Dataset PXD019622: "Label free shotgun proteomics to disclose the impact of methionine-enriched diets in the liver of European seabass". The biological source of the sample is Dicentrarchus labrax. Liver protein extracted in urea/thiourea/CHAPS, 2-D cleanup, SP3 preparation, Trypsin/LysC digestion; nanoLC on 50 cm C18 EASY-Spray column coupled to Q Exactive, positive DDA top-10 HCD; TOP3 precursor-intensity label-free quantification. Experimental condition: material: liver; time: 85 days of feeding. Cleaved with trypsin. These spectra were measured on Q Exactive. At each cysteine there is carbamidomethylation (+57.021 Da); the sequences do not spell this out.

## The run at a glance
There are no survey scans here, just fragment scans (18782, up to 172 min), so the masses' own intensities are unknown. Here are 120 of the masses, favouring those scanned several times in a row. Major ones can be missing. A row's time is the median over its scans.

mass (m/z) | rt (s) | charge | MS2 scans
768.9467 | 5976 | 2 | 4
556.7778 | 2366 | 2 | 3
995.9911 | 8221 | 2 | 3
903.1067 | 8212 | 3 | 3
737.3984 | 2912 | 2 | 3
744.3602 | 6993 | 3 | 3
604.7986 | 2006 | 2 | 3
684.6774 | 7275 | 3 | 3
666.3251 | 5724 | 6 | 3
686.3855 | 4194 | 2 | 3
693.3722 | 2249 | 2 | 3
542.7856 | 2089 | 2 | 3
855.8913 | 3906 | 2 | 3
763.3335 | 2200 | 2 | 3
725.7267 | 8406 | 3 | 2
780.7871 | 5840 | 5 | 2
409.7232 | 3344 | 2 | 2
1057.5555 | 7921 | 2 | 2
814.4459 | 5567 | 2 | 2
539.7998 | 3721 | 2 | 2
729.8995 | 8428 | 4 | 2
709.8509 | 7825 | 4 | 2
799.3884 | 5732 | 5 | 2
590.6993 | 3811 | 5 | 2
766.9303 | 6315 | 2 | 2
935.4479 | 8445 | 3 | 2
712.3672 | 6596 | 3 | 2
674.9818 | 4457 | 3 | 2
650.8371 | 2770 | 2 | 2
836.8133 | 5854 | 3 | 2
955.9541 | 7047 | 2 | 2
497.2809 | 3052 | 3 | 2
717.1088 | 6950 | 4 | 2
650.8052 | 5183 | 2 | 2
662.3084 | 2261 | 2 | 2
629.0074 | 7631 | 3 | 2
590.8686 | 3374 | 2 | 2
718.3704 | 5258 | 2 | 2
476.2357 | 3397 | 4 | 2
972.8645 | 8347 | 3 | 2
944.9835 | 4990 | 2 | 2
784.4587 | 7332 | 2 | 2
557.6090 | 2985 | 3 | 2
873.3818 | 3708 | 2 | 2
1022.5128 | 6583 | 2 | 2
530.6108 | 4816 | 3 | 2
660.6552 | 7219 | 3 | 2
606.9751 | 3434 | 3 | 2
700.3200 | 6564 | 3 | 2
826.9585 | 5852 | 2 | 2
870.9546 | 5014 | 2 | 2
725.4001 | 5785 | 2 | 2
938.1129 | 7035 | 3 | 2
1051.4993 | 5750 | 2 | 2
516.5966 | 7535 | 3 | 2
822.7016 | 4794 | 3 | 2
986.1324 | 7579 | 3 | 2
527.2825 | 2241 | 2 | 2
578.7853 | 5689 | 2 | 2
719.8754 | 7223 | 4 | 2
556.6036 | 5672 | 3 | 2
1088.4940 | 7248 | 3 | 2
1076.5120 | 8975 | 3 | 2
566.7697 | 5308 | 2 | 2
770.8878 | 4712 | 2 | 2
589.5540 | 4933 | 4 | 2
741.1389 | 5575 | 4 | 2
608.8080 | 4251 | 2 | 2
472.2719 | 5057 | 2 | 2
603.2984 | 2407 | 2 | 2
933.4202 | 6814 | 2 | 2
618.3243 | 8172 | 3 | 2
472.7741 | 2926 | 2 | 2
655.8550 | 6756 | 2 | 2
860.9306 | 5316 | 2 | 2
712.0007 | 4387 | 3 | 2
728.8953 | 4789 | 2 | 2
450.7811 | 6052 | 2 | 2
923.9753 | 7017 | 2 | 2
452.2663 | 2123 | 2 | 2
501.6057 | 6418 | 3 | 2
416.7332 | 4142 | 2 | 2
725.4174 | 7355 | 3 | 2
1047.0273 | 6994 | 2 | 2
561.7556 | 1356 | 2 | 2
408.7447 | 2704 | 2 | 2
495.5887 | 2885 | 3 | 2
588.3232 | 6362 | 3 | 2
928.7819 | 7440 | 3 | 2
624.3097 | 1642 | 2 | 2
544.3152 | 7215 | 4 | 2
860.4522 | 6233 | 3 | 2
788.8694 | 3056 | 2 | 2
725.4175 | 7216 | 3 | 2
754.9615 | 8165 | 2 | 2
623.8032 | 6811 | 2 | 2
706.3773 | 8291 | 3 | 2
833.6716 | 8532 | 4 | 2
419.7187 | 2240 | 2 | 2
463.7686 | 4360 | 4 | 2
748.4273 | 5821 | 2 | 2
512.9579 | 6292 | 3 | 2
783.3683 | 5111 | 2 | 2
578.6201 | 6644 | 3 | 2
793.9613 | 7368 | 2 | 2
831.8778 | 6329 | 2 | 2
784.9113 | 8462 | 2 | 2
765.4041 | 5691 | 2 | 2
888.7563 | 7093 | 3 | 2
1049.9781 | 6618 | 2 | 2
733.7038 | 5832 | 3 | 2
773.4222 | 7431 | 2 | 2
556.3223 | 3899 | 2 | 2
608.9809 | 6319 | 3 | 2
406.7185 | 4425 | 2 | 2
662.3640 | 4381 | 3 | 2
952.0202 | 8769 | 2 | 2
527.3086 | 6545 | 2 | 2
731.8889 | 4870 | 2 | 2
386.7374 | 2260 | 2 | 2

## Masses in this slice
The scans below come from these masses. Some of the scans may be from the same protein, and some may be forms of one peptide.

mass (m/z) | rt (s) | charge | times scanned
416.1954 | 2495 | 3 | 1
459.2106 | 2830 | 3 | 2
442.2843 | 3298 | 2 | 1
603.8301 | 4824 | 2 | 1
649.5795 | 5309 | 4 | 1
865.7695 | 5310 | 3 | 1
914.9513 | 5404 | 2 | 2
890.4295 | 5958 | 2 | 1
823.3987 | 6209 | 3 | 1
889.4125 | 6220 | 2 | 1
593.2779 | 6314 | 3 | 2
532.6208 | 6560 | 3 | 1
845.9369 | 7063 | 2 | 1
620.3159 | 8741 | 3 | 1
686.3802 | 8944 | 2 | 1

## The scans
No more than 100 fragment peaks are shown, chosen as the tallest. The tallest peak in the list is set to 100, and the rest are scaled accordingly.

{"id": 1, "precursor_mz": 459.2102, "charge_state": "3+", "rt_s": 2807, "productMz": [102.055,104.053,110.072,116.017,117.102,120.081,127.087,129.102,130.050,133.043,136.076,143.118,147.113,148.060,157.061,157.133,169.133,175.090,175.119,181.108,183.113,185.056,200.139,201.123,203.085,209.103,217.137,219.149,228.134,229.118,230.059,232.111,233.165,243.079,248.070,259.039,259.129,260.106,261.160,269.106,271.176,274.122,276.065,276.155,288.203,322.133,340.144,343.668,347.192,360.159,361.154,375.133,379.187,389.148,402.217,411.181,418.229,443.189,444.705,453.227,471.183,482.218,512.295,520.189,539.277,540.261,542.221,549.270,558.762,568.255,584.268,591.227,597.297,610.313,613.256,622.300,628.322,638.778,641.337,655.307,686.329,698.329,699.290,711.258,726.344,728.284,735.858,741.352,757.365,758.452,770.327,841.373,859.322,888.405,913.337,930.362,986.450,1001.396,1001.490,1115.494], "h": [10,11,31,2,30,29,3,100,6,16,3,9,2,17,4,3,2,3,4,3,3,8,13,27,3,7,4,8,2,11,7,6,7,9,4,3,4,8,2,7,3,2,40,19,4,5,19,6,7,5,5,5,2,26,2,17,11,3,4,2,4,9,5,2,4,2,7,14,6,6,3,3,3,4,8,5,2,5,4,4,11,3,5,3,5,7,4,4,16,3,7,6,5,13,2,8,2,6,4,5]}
First choice: VCDLMAHMAAKE
Match confidence: 0.99
Could also be: none close
Peak annotations:
y(1): 148.060
y(2): 276.155
y(3): 347.192
y(4): 418.229
y(5): 549.270
y(6): 686.329
y(6)++: 343.668
y(7): 757.365
y(7)++: 379.187
y(8): 888.405
y(8)++: 444.705
y(9): 1001.490
y(10)++: 558.762
y(11)++: 638.778
b(2): 260.106
b(3): 375.133
y(1)-H2O: 130.050
y(2)-NH3: 259.129
a(2): 232.111
int(AAK): 271.176
int(MAA): 274.122
int(MAH): 340.144
int(DLM): 360.159
int(CDL): 389.148
int(MAAK): 402.217
int(AHMA): 411.181
int(LMAH): 453.227
int(MAHM): 471.183
int(CDLM): 520.189
Imm-E: 102.055
Imm-M: 104.053
Imm-H: 110.072
Imm-C(cam): 133.043
Probable co-eluting peptide: IFVGGIKEDTEESHLR (4+), giving y(1) 175.119, b(2) 261.160, y(2) 288.203, y(4) 512.295, y(5) 641.337, y(8) 986.450, y(9) 1115.494

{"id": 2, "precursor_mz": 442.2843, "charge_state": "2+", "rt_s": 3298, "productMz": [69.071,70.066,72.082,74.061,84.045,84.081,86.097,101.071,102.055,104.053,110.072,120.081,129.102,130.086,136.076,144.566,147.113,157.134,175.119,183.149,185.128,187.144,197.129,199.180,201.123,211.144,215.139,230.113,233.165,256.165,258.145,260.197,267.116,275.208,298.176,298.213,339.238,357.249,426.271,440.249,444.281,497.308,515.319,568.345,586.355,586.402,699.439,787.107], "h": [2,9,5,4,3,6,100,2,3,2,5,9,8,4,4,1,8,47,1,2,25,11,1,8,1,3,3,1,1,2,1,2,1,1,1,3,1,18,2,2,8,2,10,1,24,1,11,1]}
First choice: ALIAASPLK
Match confidence: 0.99
Could also be: none close
Peak annotations:
y(1): 147.113
y(2): 260.197
y(3): 357.249
y(4): 444.281
y(5): 515.319
y(6): 586.355
y(7): 699.439
b(2): 185.128
b(3): 298.213
y(1)-H2O: 129.102
y(1)-NH3: 130.086
y(3)-H2O: 339.238
y(4)-H2O: 426.271
y(5)-H2O: 497.308
y(6)-H2O: 568.345
a(2): 157.134
int(PL-CO): 183.149
int(PL): 211.144
int(AAS): 230.113
int(IAA): 256.165
int(SPL): 298.176
Imm-P: 70.066
Imm-K-NH3: 84.081
Imm-L/I: 86.097

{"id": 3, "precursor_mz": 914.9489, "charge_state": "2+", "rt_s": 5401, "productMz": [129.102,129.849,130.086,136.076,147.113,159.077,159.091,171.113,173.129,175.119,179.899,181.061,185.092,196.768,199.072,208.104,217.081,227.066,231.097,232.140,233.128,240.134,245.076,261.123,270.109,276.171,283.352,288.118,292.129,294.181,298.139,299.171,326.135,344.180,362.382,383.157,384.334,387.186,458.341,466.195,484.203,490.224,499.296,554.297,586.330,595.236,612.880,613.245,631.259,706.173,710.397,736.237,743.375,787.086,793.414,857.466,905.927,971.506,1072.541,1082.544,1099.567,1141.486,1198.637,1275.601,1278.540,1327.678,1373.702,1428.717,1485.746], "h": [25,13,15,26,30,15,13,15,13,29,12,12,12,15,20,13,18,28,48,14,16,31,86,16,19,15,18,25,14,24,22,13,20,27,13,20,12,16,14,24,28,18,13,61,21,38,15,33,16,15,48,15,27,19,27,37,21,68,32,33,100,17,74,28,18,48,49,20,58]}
First choice: EDVGTEVQNFRPYFK
Match confidence: 0.99
Could also be: none close
Peak annotations:
y(1): 147.113
y(2): 294.181
y(4): 554.297
y(5): 710.397
y(6): 857.466
y(7): 971.506
y(8): 1099.567
y(9): 1198.637
y(10): 1327.678
y(11): 1428.717
y(12): 1485.746
y(12)++: 743.375
b(2): 245.076
b(6): 631.259
b(11): 1275.601
y(1)-H2O: 129.102
y(1)-NH3: 130.086
y(2)-H2O: 276.171
y(8)-NH3: 1082.544
b(2)-H2O: 227.066
b(3)-H2O: 326.135
b(4)-H2O: 383.157
b(5)-H2O: 484.203
b(6)-H2O: 613.245
a(2): 217.081
int(GT): 159.077
int(TE): 231.097
int(PY-CO): 233.128
int(PY): 261.123
int(GTE-H2O): 270.109
int(GTE): 288.118
int(VGTE): 387.186
Imm-Y: 136.076

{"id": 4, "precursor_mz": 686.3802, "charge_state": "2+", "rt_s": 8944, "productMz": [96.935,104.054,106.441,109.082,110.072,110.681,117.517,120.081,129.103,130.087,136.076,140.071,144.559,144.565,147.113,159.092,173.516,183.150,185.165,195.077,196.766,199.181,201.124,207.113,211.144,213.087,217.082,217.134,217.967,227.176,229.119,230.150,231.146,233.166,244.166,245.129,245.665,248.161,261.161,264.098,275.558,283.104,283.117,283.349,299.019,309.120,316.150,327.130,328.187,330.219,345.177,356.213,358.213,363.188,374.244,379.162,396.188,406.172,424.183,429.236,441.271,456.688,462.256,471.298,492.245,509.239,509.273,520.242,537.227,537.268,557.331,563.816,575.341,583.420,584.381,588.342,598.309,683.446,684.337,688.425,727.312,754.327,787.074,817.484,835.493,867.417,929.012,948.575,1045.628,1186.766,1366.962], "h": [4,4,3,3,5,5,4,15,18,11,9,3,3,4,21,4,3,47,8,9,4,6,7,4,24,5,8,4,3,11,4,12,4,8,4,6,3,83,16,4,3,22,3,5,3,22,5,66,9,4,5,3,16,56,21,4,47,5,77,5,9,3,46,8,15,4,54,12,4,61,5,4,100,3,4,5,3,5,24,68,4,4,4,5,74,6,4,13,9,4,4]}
First choice: [Gln->pyro-Glu]-QTNPLFILVDTK
Match confidence: 0.99
Could also be: none close
Peak annotations:
y(1): 147.113
y(2): 248.161
y(3): 363.188
y(4): 462.256
y(5): 575.341
y(6): 688.425
y(7): 835.493
y(8): 948.575
y(9): 1045.628
b(2): 213.087
b(3): 327.130
b(4): 424.183
b(5): 537.268
b(6): 684.337
y(1)-H2O: 129.103
y(1)-NH3: 130.087
y(2)-H2O: 230.150
y(3)-H2O: 345.177
y(5)-H2O: 557.331
y(7)-H2O: 817.484
b(2)-H2O: 195.077
b(3)-H2O: 309.120
b(4)-H2O: 406.172
b(5)-NH3: 520.242
a(4): 396.188
a(5): 509.273
int(PL-CO): 183.150
int(IL-CO): 199.181
int(PL): 211.144
int(DT): 217.082
int(IL): 227.176
int(LF-CO): 233.166
int(LF): 261.161
int(VDT): 316.150
int(LVD): 328.187
int(PLF): 358.213
int(LFI): 374.244
int(LVDT): 429.236
int(ILVD): 441.271
int(PLFI): 471.298
int(PLFIL): 584.381
int(PLFILV): 683.446
Imm-F: 120.081

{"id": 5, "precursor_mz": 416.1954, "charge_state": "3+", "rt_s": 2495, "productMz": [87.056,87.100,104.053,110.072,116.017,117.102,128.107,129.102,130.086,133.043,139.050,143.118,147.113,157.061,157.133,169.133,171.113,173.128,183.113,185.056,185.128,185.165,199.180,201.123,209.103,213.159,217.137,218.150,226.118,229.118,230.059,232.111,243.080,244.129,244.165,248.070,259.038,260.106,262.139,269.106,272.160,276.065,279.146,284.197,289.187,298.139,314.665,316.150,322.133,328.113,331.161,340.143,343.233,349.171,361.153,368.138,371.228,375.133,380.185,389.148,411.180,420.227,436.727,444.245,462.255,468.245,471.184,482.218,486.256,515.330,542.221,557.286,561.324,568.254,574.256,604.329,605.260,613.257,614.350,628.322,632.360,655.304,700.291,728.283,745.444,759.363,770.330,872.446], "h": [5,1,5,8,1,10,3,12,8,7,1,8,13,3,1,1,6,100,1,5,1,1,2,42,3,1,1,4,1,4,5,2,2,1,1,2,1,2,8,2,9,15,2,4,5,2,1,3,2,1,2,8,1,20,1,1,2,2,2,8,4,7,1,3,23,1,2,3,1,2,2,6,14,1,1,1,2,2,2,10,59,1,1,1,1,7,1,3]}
Compared with scan 1, this peptide measures about 129.04 Da lighter. Recurring here: scan 1's b(2) and b(3). Moved by the same mass: scan 1's y(2) to 147.113 (y(1) here), y(3) to 218.150 (y(2) here), y(4) to 289.187 (y(3) here), y(5) to 420.227 (y(4) here), y(6) to 557.286 (y(5) here).
First choice: VCDLMAHMAAK
Match confidence: 0.99
Could also be: none close
Peak annotations:
y(1): 147.113
y(2): 218.150
y(3): 289.187
y(4): 420.227
y(5): 557.286
y(5)++: 279.146
y(6): 628.322
y(6)++: 314.665
y(7): 759.363
y(7)++: 380.185
y(8): 872.446
y(8)++: 436.727
y(10)++: 574.256
b(2): 260.106
b(3): 375.133
y(1)-H2O: 129.102
y(1)-NH3: 130.086
y(2)-NH3: 201.123
y(3)-NH3: 272.160
a(2): 232.111
int(MAH): 340.143
int(CDL): 389.148
int(AHMA): 411.180
int(MAHM): 471.184
Imm-M: 104.053
Imm-H: 110.072
Imm-C(cam): 133.043
Probable co-eluting peptide: SLAVLSDK (2+), giving y(2) 262.139, y(3) 349.171, b(4) 371.228, y(4) 462.255, y(5) 561.324, y(6) 632.360, y(7) 745.444

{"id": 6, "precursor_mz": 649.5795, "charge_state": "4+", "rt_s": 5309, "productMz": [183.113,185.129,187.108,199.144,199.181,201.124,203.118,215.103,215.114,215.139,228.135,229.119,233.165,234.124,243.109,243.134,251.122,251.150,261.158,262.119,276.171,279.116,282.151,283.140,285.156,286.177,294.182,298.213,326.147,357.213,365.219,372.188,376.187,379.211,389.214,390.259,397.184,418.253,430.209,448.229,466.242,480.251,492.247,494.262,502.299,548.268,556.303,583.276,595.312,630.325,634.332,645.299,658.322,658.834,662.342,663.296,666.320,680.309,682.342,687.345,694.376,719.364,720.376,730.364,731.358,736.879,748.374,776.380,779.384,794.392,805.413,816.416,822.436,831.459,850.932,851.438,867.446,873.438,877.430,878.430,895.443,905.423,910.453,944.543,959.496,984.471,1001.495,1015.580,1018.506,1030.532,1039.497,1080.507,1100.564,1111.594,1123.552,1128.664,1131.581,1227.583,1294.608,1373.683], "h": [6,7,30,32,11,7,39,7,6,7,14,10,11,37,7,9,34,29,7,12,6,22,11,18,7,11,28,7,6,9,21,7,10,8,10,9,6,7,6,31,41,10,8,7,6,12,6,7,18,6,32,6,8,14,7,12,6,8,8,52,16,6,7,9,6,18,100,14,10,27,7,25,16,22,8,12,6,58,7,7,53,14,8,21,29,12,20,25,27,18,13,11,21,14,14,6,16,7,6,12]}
First choice: LHGGTPANFLDVGGGATAHQVTEAFK
Match confidence: 0.99
Could also be: none close
Peak annotations:
y(2): 294.182
y(3): 365.219
y(3)++: 183.113
y(4): 494.262
y(5): 595.312
y(6): 694.376
y(7): 822.436
y(8): 959.496
y(8)++: 480.251
y(9): 1030.532
y(10): 1131.581
y(12)++: 630.325
y(13)++: 658.834
y(14): 1373.683
y(14)++: 687.345
y(15)++: 736.879
y(16)++: 794.392
y(17)++: 850.932
b(2): 251.150
b(5): 466.242
b(6)++: 282.151
b(7): 634.332
b(8): 748.374
b(9): 895.443
b(9)++: 448.229
b(11): 1123.552
y(2)-H2O: 276.171
y(7)-NH3: 805.413
b(8)-H2O: 730.364
b(9)-H2O: 877.430
a(8): 720.376
a(9): 867.446
int(DV-CO): 187.108
int(VT): 201.124
int(DV): 215.103
int(QV): 228.135
int(LD): 229.119
int(NF-CO): 234.124
int(GGGA): 243.109
int(NF): 262.119
int(PAN): 283.140
int(FLD): 376.187
int(PANF): 430.209
int(PANFLD): 658.322
y(17)++ M+1: 851.438
b(9)-H2O M+1: 878.430
Probable co-eluting peptide: FMLELDGTENK (2+), giving y(2) 261.158, b(2) 279.116, y(5) 548.268, y(6) 663.296, y(7) 776.380, y(8) 905.423, y(9) 1018.506

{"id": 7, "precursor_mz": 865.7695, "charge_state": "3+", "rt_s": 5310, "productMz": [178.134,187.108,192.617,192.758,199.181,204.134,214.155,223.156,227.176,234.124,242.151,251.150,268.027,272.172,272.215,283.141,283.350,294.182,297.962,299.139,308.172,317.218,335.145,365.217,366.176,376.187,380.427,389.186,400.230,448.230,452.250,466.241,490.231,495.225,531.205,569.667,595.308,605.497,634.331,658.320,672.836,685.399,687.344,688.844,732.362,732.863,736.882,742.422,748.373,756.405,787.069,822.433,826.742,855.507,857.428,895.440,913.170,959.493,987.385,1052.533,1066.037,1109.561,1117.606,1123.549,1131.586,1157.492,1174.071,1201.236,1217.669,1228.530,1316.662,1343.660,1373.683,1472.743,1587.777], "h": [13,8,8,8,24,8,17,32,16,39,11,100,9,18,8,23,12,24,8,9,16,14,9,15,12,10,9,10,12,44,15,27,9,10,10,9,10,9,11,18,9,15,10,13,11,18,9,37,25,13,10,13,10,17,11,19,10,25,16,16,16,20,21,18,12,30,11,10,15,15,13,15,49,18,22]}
The same neutral mass as scan 6, at another charge and at about the same time. Shared peaks include that scan's y(3), y(5), y(7), y(8), y(10), y(14), y(14)++ and y(15)++.
First choice: LHGGTPANFLDVGGGATAHQVTEAFK
Match confidence: 0.99
Could also be: none close
Peak annotations:
y(2): 294.182
y(3): 365.217
y(5): 595.308
y(7): 822.433
y(8): 959.493
y(10): 1131.586
y(13): 1316.662
y(14): 1373.683
y(14)++: 687.344
y(15): 1472.743
y(15)++: 736.882
y(16): 1587.777
b(2): 251.150
b(3): 308.172
b(5): 466.241
b(7): 634.331
b(8): 748.373
b(9): 895.440
b(9)++: 448.230
b(11): 1123.549
b(16)++: 732.863
b(8)-NH3++: 366.176
a(2): 223.156
int(PAN): 283.141
int(FLD): 376.187
int(NFLD): 490.231
int(PANFLD): 658.320

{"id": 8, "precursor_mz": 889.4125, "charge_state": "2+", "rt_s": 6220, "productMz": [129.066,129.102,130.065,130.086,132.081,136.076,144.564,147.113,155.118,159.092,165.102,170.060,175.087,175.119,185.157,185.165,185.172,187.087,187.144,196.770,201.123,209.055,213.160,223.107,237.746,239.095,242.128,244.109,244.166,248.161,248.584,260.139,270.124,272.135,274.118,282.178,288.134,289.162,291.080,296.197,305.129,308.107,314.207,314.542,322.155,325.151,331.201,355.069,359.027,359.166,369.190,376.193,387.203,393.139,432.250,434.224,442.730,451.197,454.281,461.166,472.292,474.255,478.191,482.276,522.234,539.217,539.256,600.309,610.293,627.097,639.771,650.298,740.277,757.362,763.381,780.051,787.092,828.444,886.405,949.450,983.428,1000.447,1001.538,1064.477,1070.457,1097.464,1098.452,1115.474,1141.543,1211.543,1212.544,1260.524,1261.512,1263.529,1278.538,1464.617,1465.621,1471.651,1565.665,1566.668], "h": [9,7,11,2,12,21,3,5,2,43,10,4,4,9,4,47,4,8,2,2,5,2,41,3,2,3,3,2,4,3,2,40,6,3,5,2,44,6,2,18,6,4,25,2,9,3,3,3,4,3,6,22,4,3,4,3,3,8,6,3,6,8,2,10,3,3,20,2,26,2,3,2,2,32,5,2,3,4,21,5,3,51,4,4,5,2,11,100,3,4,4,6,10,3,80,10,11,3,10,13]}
First choice: LVTWYDNEFAYSNR
Match confidence: 0.99
Could also be: none close
Peak annotations:
y(1): 175.119
y(2): 289.162
y(3): 376.193
y(4): 539.256
y(5): 610.293
y(6): 757.362
y(7): 886.405
y(8): 1000.447
y(9): 1115.474
y(10): 1278.538
y(10)++: 639.771
y(11): 1464.617
y(12): 1565.665
b(2): 213.160
b(3): 314.207
y(2)-NH3: 272.135
y(3)-NH3: 359.166
y(4)-NH3: 522.234
y(8)-NH3: 983.428
y(9)-H2O: 1097.464
y(9)-NH3: 1098.452
y(10)-H2O: 1260.524
y(10)-NH3: 1261.512
b(3)-H2O: 296.197
b(4)-H2O: 482.276
b(12)-H2O: 1471.651
a(2): 185.165
int(VT): 201.123
int(TW-CO): 260.139
int(TW-H2O): 270.124
int(TW): 288.134
int(VTW-H2O): 369.190
int(VTW): 387.203
int(YDN): 393.139
int(TWY): 451.197
Imm-Y: 136.076
Imm-W: 159.092
y(11) M+1: 1465.621
y(12) M+1: 1566.668

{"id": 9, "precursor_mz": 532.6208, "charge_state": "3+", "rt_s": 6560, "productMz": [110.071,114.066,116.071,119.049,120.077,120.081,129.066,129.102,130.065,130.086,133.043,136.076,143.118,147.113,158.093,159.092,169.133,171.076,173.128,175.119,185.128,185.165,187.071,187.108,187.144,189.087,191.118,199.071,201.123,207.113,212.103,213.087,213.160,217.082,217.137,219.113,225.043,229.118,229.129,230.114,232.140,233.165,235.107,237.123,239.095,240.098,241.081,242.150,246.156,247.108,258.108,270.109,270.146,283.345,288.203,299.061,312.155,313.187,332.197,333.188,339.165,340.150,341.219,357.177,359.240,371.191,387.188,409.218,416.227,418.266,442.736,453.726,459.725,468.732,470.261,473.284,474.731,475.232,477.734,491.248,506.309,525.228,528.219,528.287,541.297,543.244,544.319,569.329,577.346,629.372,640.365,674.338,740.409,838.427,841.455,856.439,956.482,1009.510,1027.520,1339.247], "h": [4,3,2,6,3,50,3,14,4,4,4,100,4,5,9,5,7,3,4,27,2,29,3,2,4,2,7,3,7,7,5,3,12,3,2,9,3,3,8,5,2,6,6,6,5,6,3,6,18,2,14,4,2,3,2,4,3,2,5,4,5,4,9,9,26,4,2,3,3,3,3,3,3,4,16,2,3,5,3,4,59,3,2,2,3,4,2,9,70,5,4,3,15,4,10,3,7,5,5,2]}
First choice: VIQEVADTYAFIAR
Match confidence: 0.99
Could also be: none close
Peak annotations:
y(1): 175.119
y(2): 246.156
y(3): 359.240
y(4): 506.309
y(5): 577.346
y(6): 740.409
y(7): 841.455
y(8): 956.482
y(9): 1027.520
b(2): 213.160
b(3): 341.219
b(4): 470.261
b(5): 569.329
b(6): 640.365
b(8): 856.439
y(1)-NH3: 158.093
y(2)-NH3: 229.129
y(9)-H2O: 1009.510
b(8)-H2O: 838.427
a(2): 185.165
int(IA): 185.128
int(AD): 187.071
int(DT-CO): 189.087
int(AF-CO): 191.118
int(DT-H2O): 199.071
int(EV-CO): 201.123
int(YA-CO): 207.113
int(DT): 217.082
int(AF): 219.113
int(EV): 229.118
int(QE-CO): 230.114
int(YA): 235.107
int(QE-H2O): 240.098
int(IQ): 242.150
int(QE): 258.108
int(AFI): 332.197
int(QEV-H2O): 339.165
int(QEV): 357.177
int(IQE): 371.191
int(VADT): 387.188
Imm-F: 120.081
Imm-Y: 136.076

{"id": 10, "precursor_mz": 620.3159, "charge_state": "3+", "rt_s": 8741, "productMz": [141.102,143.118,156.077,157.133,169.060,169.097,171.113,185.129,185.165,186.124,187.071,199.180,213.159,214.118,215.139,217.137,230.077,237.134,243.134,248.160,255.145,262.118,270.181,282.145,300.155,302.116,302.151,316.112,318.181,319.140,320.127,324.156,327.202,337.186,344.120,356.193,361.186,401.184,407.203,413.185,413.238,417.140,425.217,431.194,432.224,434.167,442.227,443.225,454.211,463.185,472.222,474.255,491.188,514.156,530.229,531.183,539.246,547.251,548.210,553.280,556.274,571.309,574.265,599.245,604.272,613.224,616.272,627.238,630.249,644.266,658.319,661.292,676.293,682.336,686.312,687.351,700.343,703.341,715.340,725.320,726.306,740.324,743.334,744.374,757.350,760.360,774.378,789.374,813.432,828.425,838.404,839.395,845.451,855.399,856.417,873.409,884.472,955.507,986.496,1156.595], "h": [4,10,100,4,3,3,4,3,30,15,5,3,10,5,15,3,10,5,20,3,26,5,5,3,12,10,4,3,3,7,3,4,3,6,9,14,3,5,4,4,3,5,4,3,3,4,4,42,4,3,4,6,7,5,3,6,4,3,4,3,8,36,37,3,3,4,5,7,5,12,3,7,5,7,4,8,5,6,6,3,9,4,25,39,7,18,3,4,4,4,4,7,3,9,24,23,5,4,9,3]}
First choice: VINDNFGIIEGLMSTVH
Match confidence: 0.99
Could also be: none close
Peak annotations:
y(1): 156.077
y(2): 255.145
y(3): 356.193
y(4): 443.225
y(5): 574.265
y(6): 687.351
y(7): 744.374
y(8): 873.409
y(9): 986.496
y(11): 1156.595
b(2): 213.159
b(3): 327.202
b(4): 442.227
b(5): 556.274
b(6): 703.341
b(7): 760.360
y(2)-H2O: 237.134
y(4)-H2O: 425.217
y(8)-H2O: 855.399
b(5)-NH3: 539.246
b(6)-NH3: 686.312
b(7)-NH3: 743.334
b(8)-NH3: 856.417
a(2): 185.165
int(GI-CO): 143.118
int(EG-H2O): 169.060
int(GI): 171.113
int(EG): 187.071
int(IE-CO): 215.139
int(ND): 230.077
int(IE): 243.134
int(NF): 262.118
int(IEG-H2O): 282.145
int(IEG): 300.155
int(MST-H2O): 302.116
int(GLM): 302.151
int(FGI): 318.181
int(NFG): 319.140
int(MST): 320.127
int(NDN): 344.120
int(GIIE): 413.238
int(EGLM): 431.194
int(NFGI): 432.224
int(DNFG): 434.167
int(NDNF): 491.188

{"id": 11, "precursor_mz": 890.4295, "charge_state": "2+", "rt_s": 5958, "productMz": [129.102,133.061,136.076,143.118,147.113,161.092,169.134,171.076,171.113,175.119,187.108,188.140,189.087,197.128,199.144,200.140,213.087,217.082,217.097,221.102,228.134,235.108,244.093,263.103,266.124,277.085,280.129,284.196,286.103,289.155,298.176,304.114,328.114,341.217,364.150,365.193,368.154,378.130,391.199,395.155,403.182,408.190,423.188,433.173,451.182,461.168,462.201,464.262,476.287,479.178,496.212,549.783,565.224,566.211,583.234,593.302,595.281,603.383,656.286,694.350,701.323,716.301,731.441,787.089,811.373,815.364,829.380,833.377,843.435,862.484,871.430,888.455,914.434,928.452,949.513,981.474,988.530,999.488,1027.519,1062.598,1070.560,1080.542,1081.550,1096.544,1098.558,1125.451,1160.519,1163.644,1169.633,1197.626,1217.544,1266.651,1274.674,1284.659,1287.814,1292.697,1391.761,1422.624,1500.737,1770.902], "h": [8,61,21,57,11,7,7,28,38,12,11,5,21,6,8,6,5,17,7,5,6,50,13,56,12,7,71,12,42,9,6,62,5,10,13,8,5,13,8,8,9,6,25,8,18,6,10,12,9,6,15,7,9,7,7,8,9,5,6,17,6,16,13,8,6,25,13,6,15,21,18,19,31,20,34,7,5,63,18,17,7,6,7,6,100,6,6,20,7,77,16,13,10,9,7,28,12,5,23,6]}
First choice: GILGYTEHQVVSTDFN
Match confidence: 0.99
Could also be: none close
Peak annotations:
y(1): 133.061
y(2): 280.129
y(3): 395.155
y(5): 583.234
b(2): 171.113
b(3): 284.196
b(4): 341.217
b(8): 871.430
b(9): 999.488
b(10): 1098.558
b(10)++: 549.783
b(11): 1197.626
b(12): 1284.659
b(14): 1500.737
y(2)-NH3: 263.103
y(3)-NH3: 378.130
y(4)-NH3: 479.178
y(5)-H2O: 565.224
y(5)-NH3: 566.211
y(12)-NH3: 1422.624
b(9)-H2O: 981.474
b(10)-H2O: 1080.542
b(12)-H2O: 1266.651
a(2): 143.118
a(8): 843.435
a(10): 1070.560
a(11): 1169.633
int(ST-CO): 161.092
int(ST-H2O): 171.076
int(VS): 187.108
int(ST): 189.087
int(VV): 199.144
int(QV-CO): 200.140
int(TD): 217.082
int(QV): 228.134
int(HQ): 266.124
int(STD-H2O): 286.103
int(STD): 304.114
int(TDF): 364.150
int(HQV): 365.193
int(TEH): 368.154
int(VSTD): 403.182
int(GYTE): 451.182
int(HQVV): 464.262
int(TEHQ): 496.212
Imm-Y: 136.076
b(10)-H2O M+1: 1081.550

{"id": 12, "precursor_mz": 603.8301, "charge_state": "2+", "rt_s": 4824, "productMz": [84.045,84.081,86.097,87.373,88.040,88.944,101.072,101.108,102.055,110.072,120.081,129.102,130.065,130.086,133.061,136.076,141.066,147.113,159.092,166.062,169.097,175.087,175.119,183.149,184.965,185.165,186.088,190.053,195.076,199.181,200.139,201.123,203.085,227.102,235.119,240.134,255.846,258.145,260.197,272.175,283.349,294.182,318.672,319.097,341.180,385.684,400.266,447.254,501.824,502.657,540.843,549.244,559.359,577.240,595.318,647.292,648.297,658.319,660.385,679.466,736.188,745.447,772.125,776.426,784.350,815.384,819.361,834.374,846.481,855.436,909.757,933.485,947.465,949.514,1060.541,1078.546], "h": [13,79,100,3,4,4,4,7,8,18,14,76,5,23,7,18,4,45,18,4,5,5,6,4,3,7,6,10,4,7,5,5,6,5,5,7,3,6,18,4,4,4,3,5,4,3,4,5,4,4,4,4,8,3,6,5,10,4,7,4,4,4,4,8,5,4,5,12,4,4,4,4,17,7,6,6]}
First choice: KEQFDWLIK
Match confidence: 0.99
Could also be: none close
Peak annotations:
y(1): 147.113
y(2): 260.197
y(4): 559.359
y(7): 949.514
y(8): 1078.546
b(2): 258.145
b(5): 648.297
b(6): 834.374
b(7): 947.465
b(8): 1060.541
y(1)-H2O: 129.102
y(1)-NH3: 130.086
b(2)-H2O: 240.134
a(1): 101.108
prec-NH3++: 595.318
int(QFDW): 577.240
Imm-E-H2O: 84.045
Imm-K-NH3: 84.081
Imm-L/I: 86.097
Imm-D: 88.040
Imm-Q: 101.072
Imm-E: 102.055
Imm-F: 120.081
Imm-W: 159.092

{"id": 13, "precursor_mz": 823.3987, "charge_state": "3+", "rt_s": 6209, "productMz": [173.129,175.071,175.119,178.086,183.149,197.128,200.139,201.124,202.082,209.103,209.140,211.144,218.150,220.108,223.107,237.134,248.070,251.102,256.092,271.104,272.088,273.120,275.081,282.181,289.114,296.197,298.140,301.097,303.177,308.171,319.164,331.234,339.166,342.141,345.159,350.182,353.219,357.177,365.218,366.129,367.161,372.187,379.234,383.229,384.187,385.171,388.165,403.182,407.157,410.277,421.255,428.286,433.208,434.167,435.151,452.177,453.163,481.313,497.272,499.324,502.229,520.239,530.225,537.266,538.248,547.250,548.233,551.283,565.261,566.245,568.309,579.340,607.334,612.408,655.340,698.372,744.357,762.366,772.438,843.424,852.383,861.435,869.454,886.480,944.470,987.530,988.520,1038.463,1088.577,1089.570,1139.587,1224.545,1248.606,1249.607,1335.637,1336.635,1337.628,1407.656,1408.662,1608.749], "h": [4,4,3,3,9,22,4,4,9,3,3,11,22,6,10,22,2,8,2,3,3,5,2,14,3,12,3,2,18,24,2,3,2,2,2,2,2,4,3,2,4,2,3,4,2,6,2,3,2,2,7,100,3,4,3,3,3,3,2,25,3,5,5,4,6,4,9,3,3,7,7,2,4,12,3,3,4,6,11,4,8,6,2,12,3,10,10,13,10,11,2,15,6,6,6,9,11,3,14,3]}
First choice: YSN[Deamidated]SLPVVSNASCTTNCLAPLAK
Match confidence: 0.90
Could also be: none close
Peak annotations:
y(2): 218.150
y(3): 331.234
y(4): 428.286
y(5): 499.324
y(6): 612.408
y(7): 772.438
y(8): 886.480
y(9): 987.530
y(10): 1088.577
y(11): 1248.606
y(12): 1335.637
b(2): 251.102
b(3): 366.129
b(4): 453.163
b(5): 566.245
b(7): 762.366
b(8): 861.435
y(2)-H2O: 200.139
y(2)-NH3: 201.124
y(4)-H2O: 410.277
y(8)-NH3: 869.454
b(4)-H2O: 435.151
b(5)-H2O: 548.233
b(7)-H2O: 744.357
b(8)-H2O: 843.424
a(2): 223.107
a(5): 538.248
int(SNA): 273.120
int(LAP): 282.181
int(PVV): 296.197
int(CLA): 345.159
int(APLA): 353.219
int(VSNA): 372.187
int(PVVS): 383.229
int(NCL): 388.165
int(SN[Deamidated]SL): 403.182
int(PVVSN): 497.272
int(PVVSNA): 568.309
y(11) M+1: 1249.607
y(12) M+1: 1336.635
y(12) M+2: 1337.628

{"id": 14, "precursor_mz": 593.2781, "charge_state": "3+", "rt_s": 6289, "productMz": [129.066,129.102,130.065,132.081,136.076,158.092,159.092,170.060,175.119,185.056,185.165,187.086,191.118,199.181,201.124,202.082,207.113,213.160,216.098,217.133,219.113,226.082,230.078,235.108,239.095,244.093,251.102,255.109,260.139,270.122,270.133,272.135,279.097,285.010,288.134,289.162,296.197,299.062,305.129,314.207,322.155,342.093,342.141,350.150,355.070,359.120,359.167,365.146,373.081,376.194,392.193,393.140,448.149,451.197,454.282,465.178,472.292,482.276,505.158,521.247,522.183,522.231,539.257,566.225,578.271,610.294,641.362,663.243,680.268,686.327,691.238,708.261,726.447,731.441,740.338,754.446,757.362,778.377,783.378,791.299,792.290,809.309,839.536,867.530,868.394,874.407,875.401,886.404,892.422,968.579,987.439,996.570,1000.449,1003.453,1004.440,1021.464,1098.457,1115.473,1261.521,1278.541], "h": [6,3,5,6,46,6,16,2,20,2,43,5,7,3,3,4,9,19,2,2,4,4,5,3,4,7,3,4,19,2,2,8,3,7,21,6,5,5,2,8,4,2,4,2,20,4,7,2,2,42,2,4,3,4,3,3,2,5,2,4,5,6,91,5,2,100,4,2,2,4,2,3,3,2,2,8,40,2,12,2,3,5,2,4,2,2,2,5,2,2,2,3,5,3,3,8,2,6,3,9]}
The same neutral mass as scan 8, at another charge. The peaks in common include scan 8's y(3), y(4), y(5), y(6), y(7), y(8), y(9) and y(10).
First choice: LVTWYDNEFAYSNR
Match confidence: 0.99
Could also be: none close
Peak annotations:
y(1): 175.119
y(2): 289.162
y(3): 376.194
y(4): 539.257
y(4)++: 270.133
y(5): 610.294
y(6): 757.362
y(7): 886.404
y(8): 1000.449
y(9): 1115.473
y(10): 1278.541
b(2): 213.160
b(3): 314.207
b(6): 778.377
b(7): 892.422
b(8): 1021.464
y(1)-NH3: 158.092
y(2)-NH3: 272.135
y(3)-NH3: 359.167
y(4)-H2O: 521.247
y(4)-NH3: 522.231
y(6)-NH3: 740.338
y(7)-H2O: 868.394
y(9)-NH3: 1098.457
y(10)-NH3: 1261.521
b(3)-H2O: 296.197
b(4)-H2O: 482.276
b(7)-H2O: 874.407
b(7)-NH3: 875.401
b(8)-H2O: 1003.453
b(8)-NH3: 1004.440
a(2): 185.165
int(FA-CO): 191.118
int(VT): 201.124
int(SN): 202.082
int(AY-CO): 207.113
int(NE-CO): 216.098
int(FA): 219.113
int(NE-H2O): 226.082
int(DN): 230.078
int(AY): 235.108
int(NE): 244.093
int(YS): 251.102
int(TW-CO): 260.139
int(TW-H2O): 270.122
int(YD): 279.097
int(TW): 288.134
int(WY-CO): 322.155
int(WY): 350.150
int(DNE): 359.120
int(YSN): 365.146
int(YDN): 393.140
int(TWY): 451.197
int(WYD): 465.178
int(YDNE): 522.183
int(TWYD): 566.225
Imm-Y: 136.076
Imm-W: 159.092

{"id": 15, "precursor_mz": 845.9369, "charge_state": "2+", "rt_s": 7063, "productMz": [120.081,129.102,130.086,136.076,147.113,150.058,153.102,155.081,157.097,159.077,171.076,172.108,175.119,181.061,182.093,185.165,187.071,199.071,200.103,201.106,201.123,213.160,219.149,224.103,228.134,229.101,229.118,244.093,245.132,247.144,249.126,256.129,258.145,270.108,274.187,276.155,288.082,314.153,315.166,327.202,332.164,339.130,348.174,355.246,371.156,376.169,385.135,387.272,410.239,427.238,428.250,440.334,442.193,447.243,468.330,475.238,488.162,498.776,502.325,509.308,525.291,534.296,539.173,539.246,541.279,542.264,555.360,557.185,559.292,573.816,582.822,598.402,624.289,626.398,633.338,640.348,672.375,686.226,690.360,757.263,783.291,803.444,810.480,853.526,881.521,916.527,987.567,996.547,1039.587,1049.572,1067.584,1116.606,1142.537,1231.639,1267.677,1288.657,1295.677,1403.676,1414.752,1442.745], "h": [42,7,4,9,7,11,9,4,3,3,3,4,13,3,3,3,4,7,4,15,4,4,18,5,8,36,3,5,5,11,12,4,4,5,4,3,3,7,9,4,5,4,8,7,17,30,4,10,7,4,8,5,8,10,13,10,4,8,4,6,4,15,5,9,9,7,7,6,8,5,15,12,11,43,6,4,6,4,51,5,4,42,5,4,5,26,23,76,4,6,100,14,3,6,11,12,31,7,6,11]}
First choice: RVVISAPSADAPMFVM
Match confidence: 0.99
Could also be: none close
Peak annotations:
y(1): 150.058
y(2): 249.126
y(5): 624.289
b(3): 355.246
b(4): 468.330
b(5): 555.360
b(6): 626.398
b(8): 810.480
b(9): 881.521
b(10): 996.547
b(10)++: 498.776
b(11): 1067.584
b(11)++: 534.296
b(12)++: 582.822
b(13): 1295.677
b(14): 1442.745
b(11)-H2O: 1049.572
b(11)-H2O++: 525.291
b(12)-H2O++: 573.816
a(4): 440.334
a(6): 598.402
a(9): 853.526
a(11): 1039.587
a(13): 1267.677
a(14): 1414.752
int(SAP): 256.129
int(PSAD): 371.156
int(PMF): 376.169
int(PSADA): 442.193
int(PMFV): 475.238
int(PSADAP): 539.246
Imm-F: 120.081

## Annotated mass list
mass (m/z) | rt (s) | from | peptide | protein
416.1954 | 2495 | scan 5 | VCDLMAHMAAK | Glyceraldehyde-3-phosphate dehydrogenase (A0A8C4DCF7)
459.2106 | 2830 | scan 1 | VCDLMAHMAAKE | Glyceraldehyde-3-phosphate dehydrogenase (A0A8C4DCF7)
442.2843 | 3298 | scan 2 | ALIAASPLK | SUCLA2
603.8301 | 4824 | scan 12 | KEQFDWLIK | prep
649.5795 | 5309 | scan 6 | LHGGTPANFLDVGGGATAHQVTEAFK | SUCLA2
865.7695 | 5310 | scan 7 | LHGGTPANFLDVGGGATAHQVTEAFK | SUCLA2
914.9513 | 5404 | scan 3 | EDVGTEVQNFRPYFK | Peroxiredoxin-like 2A (E6ZHX8)
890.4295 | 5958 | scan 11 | GILGYTEHQVVSTDFN | Glyceraldehyde-3-phosphate dehydrogenase (A0A8C4DCF7)
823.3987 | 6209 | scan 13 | YSN[Deamidated]SLPVVSNASCTTNCLAPLAK | Glyceraldehyde-3-phosphate dehydrogenase (A0A8C4DCF7)
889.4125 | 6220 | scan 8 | LVTWYDNEFAYSNR | Glyceraldehyde-3-phosphate dehydrogenase (A0A8C4DCF7)
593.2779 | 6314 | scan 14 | LVTWYDNEFAYSNR | Glyceraldehyde-3-phosphate dehydrogenase (A0A8C4DCF7)
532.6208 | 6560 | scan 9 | VIQEVADTYAFIAR | prep
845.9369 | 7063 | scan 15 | RVVISAPSADAPMFVM | Glyceraldehyde-3-phosphate dehydrogenase (A0A8C4DCF7)
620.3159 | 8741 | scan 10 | VINDNFGIIEGLMSTVH | Glyceraldehyde-3-phosphate dehydrogenase (A0A8C4DCF7)
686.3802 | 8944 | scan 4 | [Gln->pyro-Glu]-QTNPLFILVDTK | prep

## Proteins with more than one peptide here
- Scans 1, 5, 8, 10, 11, 13, 14 and 15: 7 peptides of Glyceraldehyde-3-phosphate dehydrogenase (A0A8C4DCF7). These scans cover residues 147-162, 169-208, 301-316 and 339-364 of its 364 residues.
- Scans 2, 6 and 7: 2 peptides of Succinate--CoA ligase [ADP-forming] subunit beta, mitochondrial (SUCLA2, A0A8C4GYK2). These scans cover residues 304-329 and 385-393 of its 430 residues.
- Scans 4, 9 and 12: 3 peptides of Prolyl endopeptidase (prep, A0A8C4HGG4). These scans cover residues 639-647, 700-711 and 723-736 of its 744 residues.